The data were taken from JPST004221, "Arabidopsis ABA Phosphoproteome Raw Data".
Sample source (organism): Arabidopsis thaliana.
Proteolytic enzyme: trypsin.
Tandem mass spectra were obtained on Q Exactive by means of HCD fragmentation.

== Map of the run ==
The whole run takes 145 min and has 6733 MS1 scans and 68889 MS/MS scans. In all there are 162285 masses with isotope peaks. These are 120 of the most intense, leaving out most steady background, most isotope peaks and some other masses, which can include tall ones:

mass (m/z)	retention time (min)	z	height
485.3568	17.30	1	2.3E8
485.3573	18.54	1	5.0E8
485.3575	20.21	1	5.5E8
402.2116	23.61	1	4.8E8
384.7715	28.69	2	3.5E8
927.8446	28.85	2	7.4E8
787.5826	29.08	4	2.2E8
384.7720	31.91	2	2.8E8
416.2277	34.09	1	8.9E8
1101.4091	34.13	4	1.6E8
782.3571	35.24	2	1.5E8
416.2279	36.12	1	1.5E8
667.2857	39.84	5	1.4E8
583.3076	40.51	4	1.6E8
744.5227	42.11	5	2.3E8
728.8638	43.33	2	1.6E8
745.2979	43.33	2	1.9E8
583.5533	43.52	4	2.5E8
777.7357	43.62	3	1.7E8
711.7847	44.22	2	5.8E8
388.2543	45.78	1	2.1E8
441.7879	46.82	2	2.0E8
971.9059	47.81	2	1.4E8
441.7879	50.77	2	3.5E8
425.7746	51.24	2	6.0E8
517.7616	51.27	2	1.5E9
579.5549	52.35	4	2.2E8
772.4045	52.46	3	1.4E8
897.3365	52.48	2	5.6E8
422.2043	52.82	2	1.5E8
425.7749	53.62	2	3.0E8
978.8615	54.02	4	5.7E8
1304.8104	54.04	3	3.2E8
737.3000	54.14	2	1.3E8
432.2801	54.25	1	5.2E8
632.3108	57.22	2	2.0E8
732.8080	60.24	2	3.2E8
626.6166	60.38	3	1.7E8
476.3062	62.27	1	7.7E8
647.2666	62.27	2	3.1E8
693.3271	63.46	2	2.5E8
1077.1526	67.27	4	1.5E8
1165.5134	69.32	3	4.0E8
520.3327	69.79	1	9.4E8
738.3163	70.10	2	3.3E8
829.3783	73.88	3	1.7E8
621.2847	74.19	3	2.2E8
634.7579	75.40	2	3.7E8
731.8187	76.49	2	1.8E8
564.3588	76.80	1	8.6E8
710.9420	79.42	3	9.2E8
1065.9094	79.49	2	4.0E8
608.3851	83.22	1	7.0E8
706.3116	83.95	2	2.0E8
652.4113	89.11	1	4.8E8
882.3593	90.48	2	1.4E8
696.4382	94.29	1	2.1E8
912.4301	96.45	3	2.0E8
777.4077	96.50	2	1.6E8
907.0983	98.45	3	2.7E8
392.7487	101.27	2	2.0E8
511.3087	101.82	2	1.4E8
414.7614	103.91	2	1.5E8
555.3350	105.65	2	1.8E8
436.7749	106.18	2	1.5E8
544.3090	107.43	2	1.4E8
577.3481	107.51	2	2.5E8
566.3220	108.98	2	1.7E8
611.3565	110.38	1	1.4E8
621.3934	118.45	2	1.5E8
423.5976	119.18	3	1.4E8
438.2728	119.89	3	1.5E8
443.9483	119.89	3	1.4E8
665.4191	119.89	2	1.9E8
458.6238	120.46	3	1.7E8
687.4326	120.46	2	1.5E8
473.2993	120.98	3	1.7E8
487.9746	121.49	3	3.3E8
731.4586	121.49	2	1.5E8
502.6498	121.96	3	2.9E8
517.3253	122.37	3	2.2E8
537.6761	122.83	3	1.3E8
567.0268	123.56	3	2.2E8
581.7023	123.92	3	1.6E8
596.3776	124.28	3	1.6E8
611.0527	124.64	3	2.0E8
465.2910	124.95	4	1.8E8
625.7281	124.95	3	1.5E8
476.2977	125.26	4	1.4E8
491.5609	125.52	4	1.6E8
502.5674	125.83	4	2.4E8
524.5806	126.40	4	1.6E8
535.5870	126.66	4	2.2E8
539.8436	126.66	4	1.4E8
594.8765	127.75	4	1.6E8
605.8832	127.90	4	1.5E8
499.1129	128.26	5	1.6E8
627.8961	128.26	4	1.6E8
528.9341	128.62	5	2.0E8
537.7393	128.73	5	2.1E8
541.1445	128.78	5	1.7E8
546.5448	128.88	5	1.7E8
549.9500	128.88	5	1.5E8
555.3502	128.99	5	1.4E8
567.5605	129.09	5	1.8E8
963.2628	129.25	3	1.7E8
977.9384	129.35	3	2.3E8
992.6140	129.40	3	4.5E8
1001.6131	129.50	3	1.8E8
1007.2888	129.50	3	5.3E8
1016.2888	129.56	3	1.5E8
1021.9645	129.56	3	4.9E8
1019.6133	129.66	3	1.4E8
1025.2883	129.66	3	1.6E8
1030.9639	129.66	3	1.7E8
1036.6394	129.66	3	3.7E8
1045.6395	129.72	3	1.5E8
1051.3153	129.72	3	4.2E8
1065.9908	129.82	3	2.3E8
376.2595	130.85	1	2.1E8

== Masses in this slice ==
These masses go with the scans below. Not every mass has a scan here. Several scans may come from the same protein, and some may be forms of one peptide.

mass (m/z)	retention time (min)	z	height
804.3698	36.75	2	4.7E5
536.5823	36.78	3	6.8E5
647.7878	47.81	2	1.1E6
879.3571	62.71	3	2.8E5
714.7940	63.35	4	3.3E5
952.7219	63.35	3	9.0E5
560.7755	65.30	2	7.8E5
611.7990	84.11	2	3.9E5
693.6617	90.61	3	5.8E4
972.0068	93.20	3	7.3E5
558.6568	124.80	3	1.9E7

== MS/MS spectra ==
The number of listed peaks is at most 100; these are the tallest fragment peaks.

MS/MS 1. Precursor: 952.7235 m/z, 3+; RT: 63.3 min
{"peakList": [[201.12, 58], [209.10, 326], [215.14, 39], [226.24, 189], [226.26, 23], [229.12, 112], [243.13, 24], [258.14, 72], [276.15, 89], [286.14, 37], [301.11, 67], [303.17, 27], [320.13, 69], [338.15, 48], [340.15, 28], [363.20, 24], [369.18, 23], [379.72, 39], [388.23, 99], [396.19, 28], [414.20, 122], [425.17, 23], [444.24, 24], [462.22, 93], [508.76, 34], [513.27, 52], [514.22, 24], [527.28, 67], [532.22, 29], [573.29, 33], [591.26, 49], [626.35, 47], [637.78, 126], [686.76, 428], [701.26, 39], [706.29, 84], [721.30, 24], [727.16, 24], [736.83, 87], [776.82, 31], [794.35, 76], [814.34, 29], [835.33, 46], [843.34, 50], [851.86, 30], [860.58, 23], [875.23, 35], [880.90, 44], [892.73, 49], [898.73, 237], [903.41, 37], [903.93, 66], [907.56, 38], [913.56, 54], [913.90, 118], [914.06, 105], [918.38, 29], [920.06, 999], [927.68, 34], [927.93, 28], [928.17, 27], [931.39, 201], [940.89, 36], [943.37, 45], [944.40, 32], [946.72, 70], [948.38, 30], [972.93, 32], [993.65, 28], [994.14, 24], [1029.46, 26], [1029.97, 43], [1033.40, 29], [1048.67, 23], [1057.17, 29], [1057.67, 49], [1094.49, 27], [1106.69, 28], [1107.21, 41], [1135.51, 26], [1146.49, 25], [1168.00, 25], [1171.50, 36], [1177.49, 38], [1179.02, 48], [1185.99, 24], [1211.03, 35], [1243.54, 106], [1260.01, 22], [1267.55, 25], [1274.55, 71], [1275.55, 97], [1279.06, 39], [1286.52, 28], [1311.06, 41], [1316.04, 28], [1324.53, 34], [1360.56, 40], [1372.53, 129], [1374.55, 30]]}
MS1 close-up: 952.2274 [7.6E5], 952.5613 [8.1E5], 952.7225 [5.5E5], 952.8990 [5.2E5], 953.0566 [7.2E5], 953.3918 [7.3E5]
Best hit: HAESM(+15.99)ELELDDEES(+79.97)EEERVDNVR
Estimated confidence: very strong, 99%
Source protein: DEAD-box ATP-dependent RNA helicase 13 (RH13, Q93Y39)
Fragment assignments:
209.10  b2
320.13  b3-18
338.15  b3
379.72  y6(2+)
388.23  y3
444.24  y7(2+)
508.76  y8(2+)
573.29  y9(2+)
701.26  b6
721.30  y11(2+)
736.83  y12-98(2+)
776.82  y12-18(2+)
794.35  y13-98(2+)
814.34  b7
843.34  y13(2+)
851.86  y14-98(2+)
920.06  p-98(3+)
931.39  p-64(3+)
946.72  p-18(3+)
948.38  y15-18(2+)
972.93  y16-98(2+)
1029.46  y17-98(2+)
1029.97  y17-98(2+) M+1
1171.50  b10
1185.99  b20-98(2+)
1211.03  y20-98(2+)
1260.01  y20(2+)
1275.55  y21-98(2+)
1286.52  b11
1311.06  y22-98(2+)
1324.53  y21(2+)

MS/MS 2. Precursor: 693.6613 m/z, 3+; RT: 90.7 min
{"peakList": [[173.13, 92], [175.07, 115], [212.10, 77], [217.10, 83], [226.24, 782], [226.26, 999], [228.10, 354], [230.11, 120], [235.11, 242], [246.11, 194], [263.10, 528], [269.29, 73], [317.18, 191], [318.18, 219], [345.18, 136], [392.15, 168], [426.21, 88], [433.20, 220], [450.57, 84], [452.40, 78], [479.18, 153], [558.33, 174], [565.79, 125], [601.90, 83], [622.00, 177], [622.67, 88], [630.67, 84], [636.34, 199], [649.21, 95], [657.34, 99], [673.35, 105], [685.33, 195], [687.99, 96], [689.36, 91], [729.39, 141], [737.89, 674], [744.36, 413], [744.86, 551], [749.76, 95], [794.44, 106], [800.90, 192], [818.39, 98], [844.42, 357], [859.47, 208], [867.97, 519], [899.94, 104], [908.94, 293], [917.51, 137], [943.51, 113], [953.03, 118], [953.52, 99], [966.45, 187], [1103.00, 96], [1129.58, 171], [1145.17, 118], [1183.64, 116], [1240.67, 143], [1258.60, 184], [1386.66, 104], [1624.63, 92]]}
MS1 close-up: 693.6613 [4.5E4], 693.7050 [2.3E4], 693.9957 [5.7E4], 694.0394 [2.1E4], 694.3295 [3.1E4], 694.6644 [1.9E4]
Best hit: FDESLTQEGEFHLLDGNK
Estimated confidence: very strong, 99%
Source protein: Serpin-ZX (At1g47710, Q9S7T8)
Fragment assignments:
235.11  a2
263.10  b2
318.18  y3
392.15  b3
433.20  y4
479.18  b4
685.33  y12-17(2+)
744.36  y13(2+)
744.86  y13(2+) M+1
800.90  y14(2+)
844.42  y15(2+)
899.94  y16-18(2+)
908.94  y16(2+)
943.51  y8
966.45  y17(2+)
1258.60  y11
1386.66  y12
Apparently also in the isolation window: SSAVFIPHGPGAVSDVAAQIR (3+, m/z 693.71): b2 175.07, b3 246.11, b4 345.18, y5 558.33, y8 859.47, y12 1183.64, y13 1240.67

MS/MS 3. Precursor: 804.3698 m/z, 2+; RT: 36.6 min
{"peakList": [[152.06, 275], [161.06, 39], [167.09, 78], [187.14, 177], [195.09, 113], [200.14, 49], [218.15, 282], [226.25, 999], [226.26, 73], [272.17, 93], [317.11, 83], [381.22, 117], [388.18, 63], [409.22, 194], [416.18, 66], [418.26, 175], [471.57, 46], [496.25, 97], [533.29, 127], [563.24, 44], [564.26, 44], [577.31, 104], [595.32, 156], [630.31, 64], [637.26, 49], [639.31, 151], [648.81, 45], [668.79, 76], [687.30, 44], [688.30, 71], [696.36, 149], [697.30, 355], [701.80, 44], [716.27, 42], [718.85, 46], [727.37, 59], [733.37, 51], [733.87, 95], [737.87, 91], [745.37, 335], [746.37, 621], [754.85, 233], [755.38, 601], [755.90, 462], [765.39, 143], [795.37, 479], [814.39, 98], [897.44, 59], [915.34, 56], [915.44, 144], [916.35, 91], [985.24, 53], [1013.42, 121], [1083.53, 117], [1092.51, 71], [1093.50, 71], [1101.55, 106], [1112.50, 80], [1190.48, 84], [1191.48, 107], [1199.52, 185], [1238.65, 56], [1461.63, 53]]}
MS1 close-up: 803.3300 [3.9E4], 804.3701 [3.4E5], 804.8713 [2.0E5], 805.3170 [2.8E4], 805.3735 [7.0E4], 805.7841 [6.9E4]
Best hit: TIGHSVTS(+79.97)PDDTVAK
Estimated confidence: very strong, 99%
Source protein: Phosphomannomutase (PMM, O80840)
Fragment assignments:
167.09  internal GH-28
187.14  a2
195.09  internal GH
200.14  y2-18
218.15  y2
381.22  a4
409.22  b4
418.26  y4
496.25  b5
533.29  y5
577.31  b6-18
595.32  b6
630.31  y6-18
637.26  b12-18(2+)
668.79  y12(2+)
688.30  y13-18(2+)
696.36  b7
697.30  y13(2+)
745.37  y7
755.38  p-98(2+)
765.39  b8-98
795.37  p-18(2+)
814.39  y8-98
915.44  y9-98
1013.42  y9
1101.55  y11-98
1190.48  b11
1191.48  b11 M+1
1199.52  y11
1461.63  b14

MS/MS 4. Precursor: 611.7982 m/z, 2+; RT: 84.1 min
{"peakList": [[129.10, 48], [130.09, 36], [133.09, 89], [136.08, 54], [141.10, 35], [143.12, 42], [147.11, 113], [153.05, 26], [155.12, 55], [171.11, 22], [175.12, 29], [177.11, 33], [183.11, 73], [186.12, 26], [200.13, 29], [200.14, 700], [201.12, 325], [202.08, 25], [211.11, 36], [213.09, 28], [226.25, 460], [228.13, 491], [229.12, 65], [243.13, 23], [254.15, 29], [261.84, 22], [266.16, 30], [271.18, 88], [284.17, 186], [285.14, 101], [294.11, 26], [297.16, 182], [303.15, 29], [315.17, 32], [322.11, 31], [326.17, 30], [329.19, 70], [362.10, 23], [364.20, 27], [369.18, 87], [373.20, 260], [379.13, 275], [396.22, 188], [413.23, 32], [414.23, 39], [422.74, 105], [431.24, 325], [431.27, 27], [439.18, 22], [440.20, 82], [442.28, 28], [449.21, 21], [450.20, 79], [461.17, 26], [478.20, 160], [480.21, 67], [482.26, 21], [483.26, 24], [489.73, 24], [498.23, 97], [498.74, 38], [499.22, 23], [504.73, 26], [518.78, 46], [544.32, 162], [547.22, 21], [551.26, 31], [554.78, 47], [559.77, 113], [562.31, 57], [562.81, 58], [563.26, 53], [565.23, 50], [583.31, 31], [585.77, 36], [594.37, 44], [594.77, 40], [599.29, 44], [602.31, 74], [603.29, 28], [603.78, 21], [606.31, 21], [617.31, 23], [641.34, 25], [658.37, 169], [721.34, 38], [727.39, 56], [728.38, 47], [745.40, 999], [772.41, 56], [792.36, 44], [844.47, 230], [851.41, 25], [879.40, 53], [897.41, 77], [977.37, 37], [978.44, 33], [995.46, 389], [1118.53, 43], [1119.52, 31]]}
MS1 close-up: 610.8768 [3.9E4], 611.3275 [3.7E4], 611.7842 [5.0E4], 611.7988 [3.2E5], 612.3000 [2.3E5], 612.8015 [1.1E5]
Best hit: NLC(+47.98)VSNIFHK
Estimated confidence: strong, 90%
Source protein: Serpin-ZX (At1g47710, Q9S7T8)
Fragment assignments:
129.10  y1-18
130.09  y1-17
147.11  y1
200.14  a2
202.08  internal SN
211.11  b2-17
228.13  b2
266.16  y2-18
284.17  y2
285.14  internal FH
297.16  internal SNI-18
315.17  internal SNI
362.10  b3-17
364.20  y6-18(2+)
373.20  y6(2+)
379.13  b3
413.23  y3-18
422.74  y7(2+)
431.24  y3
450.20  a4
461.17  b4-17
478.20  b4
498.23  y8(2+)
544.32  y4
547.22  b5-18
554.78  y9(2+)
565.23  b5
603.29  p-17(2+)
641.34  y5-17
658.37  y5
727.39  y6-18
728.38  y6-17
745.40  y6
792.36  b7
844.47  y7
978.44  y8-17
995.46  y8

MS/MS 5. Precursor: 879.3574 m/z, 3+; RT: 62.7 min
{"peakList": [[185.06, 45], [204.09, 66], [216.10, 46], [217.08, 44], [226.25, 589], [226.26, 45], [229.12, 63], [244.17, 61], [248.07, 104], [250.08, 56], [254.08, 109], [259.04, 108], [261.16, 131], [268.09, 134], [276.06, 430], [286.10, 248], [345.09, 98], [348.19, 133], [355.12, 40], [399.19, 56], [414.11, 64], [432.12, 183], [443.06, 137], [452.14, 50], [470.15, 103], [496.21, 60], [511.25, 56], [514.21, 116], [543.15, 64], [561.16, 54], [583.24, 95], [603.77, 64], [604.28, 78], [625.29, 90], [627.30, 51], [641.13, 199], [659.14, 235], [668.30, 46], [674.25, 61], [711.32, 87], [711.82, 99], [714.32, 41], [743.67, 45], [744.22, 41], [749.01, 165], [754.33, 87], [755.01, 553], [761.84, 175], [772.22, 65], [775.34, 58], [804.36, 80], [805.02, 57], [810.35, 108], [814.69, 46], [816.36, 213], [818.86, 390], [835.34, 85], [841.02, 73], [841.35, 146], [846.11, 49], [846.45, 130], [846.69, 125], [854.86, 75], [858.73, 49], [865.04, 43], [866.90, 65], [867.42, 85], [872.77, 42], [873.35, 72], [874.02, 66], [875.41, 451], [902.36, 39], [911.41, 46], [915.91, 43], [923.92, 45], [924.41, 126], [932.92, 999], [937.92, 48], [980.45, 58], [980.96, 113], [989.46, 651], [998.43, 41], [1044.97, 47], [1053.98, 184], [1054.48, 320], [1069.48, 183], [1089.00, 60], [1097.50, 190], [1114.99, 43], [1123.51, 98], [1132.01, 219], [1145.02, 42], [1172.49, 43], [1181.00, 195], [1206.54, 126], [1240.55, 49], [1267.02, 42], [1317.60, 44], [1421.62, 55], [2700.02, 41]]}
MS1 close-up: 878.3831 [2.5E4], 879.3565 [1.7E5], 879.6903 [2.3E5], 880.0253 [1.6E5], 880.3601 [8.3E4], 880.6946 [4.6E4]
Best hit: DC(+57.02)S(+79.97)SEIDLNTSQHSDIENYSNK
Estimated confidence: very strong, 98%
Source protein: hypothetical protein (AT9943_LOCUS23266, A0A7G2FN69)
Fragment assignments:
216.10  internal NT
217.08  internal SE
229.12  internal ID
248.07  a2
261.16  y2
276.06  b2
345.09  b3-98
348.19  y3
432.12  b4-98
443.06  b3
511.25  y4
561.16  b5-98
603.77  y10(2+)
604.28  y10(2+) M+1
625.29  y5
641.13  b5-18
659.14  b5
674.25  b6-98
711.32  y12(2+)
711.82  y12(2+) M+1
754.33  y6
761.84  y13(2+)
772.22  b6
810.35  y14-17(2+)
818.86  y14(2+)
846.69  p-98(3+)
866.90  y15-17(2+)
867.42  y7
873.35  p-18(3+)
875.41  y15(2+)
902.36  b8-98
923.92  y16-18(2+)
924.41  y16-17(2+)
932.92  y16(2+)
980.45  y17-18(2+)
980.96  y17-17(2+)
989.46  y17(2+)
1044.97  y18-18(2+)
1053.98  y18(2+)
1054.48  y18(2+) M+1
1069.48  y9
1089.00  y19-17(2+)
1097.50  y19(2+)
1132.01  y20-98(2+)
1172.49  y20-17(2+)
1181.00  y20(2+)
1206.54  y10
1421.62  y12

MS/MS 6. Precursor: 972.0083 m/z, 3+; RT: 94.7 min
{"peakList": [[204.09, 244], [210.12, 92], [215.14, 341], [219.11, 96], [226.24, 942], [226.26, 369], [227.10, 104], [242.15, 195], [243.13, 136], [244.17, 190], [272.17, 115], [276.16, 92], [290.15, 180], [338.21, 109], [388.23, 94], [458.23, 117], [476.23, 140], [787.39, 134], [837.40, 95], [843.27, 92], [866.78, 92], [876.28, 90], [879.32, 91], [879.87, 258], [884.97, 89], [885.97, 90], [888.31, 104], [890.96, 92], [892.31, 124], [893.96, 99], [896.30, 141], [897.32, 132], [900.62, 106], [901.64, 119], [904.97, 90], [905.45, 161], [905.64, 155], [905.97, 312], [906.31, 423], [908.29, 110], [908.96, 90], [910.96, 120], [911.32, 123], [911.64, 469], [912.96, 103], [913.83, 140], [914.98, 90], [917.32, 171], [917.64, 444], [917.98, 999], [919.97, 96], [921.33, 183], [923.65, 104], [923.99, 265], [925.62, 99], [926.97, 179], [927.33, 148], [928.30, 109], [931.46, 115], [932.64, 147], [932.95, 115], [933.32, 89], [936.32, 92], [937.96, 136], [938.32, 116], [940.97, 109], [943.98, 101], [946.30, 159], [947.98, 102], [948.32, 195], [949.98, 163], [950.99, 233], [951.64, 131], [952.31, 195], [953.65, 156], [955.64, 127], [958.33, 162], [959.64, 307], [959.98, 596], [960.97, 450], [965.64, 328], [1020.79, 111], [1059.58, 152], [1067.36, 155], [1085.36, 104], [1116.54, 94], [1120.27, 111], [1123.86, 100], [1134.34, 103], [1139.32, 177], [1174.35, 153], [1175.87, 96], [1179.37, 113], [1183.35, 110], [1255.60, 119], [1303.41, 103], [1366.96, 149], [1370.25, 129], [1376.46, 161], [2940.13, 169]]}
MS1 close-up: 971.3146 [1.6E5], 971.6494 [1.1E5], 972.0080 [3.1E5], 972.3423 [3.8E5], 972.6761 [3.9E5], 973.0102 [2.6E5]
Best hit: not identified

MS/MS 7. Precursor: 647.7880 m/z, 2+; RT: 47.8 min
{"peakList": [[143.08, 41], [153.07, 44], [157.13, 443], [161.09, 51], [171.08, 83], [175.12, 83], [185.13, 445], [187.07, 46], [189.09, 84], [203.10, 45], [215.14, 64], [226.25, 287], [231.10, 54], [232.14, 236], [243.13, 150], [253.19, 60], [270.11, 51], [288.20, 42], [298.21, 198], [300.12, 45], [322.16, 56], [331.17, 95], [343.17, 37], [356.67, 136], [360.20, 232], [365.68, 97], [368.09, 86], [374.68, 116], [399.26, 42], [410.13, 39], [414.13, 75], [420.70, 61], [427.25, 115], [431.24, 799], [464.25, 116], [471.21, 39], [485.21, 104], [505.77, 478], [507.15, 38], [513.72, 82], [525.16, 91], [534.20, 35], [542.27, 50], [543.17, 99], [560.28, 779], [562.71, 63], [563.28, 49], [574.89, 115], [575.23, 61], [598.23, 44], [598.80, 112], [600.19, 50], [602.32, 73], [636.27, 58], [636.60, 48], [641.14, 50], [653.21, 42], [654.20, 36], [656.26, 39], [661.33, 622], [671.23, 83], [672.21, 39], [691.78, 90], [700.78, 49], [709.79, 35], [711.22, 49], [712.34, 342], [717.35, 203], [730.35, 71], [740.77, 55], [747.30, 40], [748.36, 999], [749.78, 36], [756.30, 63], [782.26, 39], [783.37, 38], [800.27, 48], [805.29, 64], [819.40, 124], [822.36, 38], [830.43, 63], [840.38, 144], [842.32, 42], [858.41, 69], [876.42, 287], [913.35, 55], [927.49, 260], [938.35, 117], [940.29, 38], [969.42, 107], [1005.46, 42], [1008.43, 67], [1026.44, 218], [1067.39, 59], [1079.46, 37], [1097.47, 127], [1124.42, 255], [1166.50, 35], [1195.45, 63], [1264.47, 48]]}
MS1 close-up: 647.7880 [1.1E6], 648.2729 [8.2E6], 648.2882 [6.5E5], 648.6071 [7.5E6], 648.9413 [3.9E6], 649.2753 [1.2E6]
Best hit: ADT(+79.97)PIDANEIR
Estimated confidence: strong, 90%
Source protein: T4O12.22 (Q9LQR7)
Fragment assignments:
175.12  y1
187.07  b2
270.11  b3-98
288.20  y2
368.09  b3
464.25  y8(2+)
505.77  y9-98(2+)
563.28  y10-98(2+)
598.80  p-98(2+)
602.32  y5
717.35  y6
830.43  y7
927.49  y8

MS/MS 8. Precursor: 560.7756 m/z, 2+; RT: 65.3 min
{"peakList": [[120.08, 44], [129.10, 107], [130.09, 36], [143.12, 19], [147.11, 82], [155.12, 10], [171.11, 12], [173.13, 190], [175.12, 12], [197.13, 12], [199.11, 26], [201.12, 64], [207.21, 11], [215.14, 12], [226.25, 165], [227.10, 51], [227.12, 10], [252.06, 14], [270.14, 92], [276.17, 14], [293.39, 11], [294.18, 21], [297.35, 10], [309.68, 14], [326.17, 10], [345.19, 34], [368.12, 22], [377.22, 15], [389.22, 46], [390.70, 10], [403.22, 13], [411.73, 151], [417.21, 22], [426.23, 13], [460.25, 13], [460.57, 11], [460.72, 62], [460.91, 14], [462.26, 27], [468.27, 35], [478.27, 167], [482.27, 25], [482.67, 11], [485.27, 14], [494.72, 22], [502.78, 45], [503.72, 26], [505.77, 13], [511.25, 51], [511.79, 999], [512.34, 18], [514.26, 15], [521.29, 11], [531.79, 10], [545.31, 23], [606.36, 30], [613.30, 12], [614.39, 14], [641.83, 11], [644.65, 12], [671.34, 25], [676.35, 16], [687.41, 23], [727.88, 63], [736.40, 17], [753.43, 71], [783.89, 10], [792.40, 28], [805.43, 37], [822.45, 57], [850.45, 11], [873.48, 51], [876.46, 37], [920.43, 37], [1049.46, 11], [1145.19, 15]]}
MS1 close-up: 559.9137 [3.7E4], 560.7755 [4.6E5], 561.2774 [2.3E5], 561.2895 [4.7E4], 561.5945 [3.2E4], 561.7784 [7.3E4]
Best hit: SLS(+79.97)FKPSFK
Estimated confidence: very strong, 99%
Source protein: Serpin-ZX (At1g47710, Q9S7T8) (or a close relative)
Fragment assignments:
120.08  immonium F
129.10  y1-18
130.09  y1-17
147.11  y1
173.13  a2
201.12  b2
270.14  b3-98
276.17  y2-18
294.18  y2
368.12  b3
377.22  y6(2+)
411.73  y7-98(2+)
417.21  b4-98
460.25  y4-18
460.72  y7(2+)
468.27  y8-98(2+)
478.27  y4
511.79  p-98(2+)
545.31  b5-98
606.36  y5
736.40  y6-17
753.43  y6
822.45  y7-98
876.46  b8-98
920.43  y7

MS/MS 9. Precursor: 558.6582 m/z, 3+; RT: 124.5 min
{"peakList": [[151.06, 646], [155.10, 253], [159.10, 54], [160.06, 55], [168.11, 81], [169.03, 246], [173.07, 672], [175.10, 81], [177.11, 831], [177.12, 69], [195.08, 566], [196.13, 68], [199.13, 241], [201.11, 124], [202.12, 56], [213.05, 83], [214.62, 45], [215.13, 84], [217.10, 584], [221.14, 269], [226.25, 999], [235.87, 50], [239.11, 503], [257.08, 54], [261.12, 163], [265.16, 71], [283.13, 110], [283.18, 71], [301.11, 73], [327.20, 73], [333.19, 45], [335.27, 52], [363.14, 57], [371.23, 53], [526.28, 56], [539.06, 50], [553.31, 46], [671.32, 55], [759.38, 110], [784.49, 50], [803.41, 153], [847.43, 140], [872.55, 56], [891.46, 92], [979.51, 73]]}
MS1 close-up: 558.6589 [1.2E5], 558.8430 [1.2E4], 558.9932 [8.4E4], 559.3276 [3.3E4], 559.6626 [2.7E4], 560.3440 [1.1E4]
Best hit: no reliable match

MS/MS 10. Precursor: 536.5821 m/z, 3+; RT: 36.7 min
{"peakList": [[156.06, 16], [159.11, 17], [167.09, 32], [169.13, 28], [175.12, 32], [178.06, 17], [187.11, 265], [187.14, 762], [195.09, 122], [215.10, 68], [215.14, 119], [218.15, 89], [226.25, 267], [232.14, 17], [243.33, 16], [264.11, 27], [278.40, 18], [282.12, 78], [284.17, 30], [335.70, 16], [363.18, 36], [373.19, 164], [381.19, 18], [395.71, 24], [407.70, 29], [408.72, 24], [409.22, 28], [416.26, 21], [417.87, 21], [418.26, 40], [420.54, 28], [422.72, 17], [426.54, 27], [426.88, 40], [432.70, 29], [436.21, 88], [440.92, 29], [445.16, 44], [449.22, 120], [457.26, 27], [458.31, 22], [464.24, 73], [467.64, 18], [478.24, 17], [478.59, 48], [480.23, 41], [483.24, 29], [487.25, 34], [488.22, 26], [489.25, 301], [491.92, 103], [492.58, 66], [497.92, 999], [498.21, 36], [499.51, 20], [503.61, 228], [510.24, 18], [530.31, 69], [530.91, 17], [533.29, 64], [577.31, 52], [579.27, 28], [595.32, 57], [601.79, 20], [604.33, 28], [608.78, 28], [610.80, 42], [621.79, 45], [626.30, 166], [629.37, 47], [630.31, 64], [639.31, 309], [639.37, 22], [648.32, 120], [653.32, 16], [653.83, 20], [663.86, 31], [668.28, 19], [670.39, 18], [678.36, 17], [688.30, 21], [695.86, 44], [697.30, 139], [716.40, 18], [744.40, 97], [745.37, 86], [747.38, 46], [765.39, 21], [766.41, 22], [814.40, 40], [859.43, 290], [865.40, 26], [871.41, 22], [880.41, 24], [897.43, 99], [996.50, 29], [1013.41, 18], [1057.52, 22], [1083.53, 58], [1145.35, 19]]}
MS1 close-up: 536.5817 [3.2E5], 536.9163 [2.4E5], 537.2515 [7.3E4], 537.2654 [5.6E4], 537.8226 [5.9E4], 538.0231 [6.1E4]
The same neutral mass as scan 3, in a different charge state and at about the same time. Shared peaks include scan 3's b4, b6, y2, y4, y5, y7, y9 and y13(2+).
Best hit: TIGHSVTS(+79.97)PDDTVAK
Estimated confidence: strong, 95%
Source protein: Phosphomannomutase (PMM, O80840)
Fragment assignments:
159.11  y3(2+)
187.14  a2
215.14  b2
218.15  y2
264.11  internal GHS-18
282.12  internal GHS
373.19  y7(2+)
381.19  internal GHSV
407.70  y8-98(2+)
409.22  b4
418.26  y4
478.24  b5-18
498.21  y9-18(2+)
530.91  p-17(3+)
533.29  y5
577.31  b6-18
595.32  b6
630.31  y6-18
648.32  y6
678.36  b7-18
688.30  y13-18(2+)
697.30  y13(2+)
745.37  y7
765.39  b8-98
814.40  y8-98
1013.41  y9

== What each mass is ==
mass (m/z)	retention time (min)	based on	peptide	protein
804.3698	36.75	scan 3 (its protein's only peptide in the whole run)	TIGHSVTS(+79.97)PDDTVAK	PMM (rests on one peptide)
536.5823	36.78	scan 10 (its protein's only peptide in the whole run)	TIGHSVTS(+79.97)PDDTVAK	PMM (rests on one peptide)
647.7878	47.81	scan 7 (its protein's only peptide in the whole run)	ADT(+79.97)PIDANEIR	T4O12.22 (Q9LQR7) (rests on one peptide)
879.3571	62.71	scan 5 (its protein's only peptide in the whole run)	DC(+57.02)S(+79.97)SEIDLNTSQHSDIENYSNK	hypothetical protein (A0A7G2FN69) (rests on one peptide)
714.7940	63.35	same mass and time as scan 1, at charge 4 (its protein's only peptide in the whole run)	HAESM(+15.99)ELELDDEES(+79.97)EEERVDNVR	RH13 (rests on one peptide)
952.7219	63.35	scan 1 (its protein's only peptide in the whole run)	HAESM(+15.99)ELELDDEES(+79.97)EEERVDNVR	RH13 (rests on one peptide)
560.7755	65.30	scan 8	SLS(+79.97)FKPSFK	At1g47710 (or a close relative)
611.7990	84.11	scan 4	NLC(+47.98)VSNIFHK	At1g47710
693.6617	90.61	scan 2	FDESLTQEGEFHLLDGNK	At1g47710
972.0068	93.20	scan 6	unassigned	-
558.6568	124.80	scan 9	likely a PEG-type polymer or detergent, in a series with steps of C2H4O	-

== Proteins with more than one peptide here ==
- Scans 2, 4 and 8: 3 peptides of Serpin-ZX (At1g47710, Q9S7T8). These scans cover residues 103-111, 181-198 and 319-328 of its 391 residues. 1 of the peptides could also come from a close relative.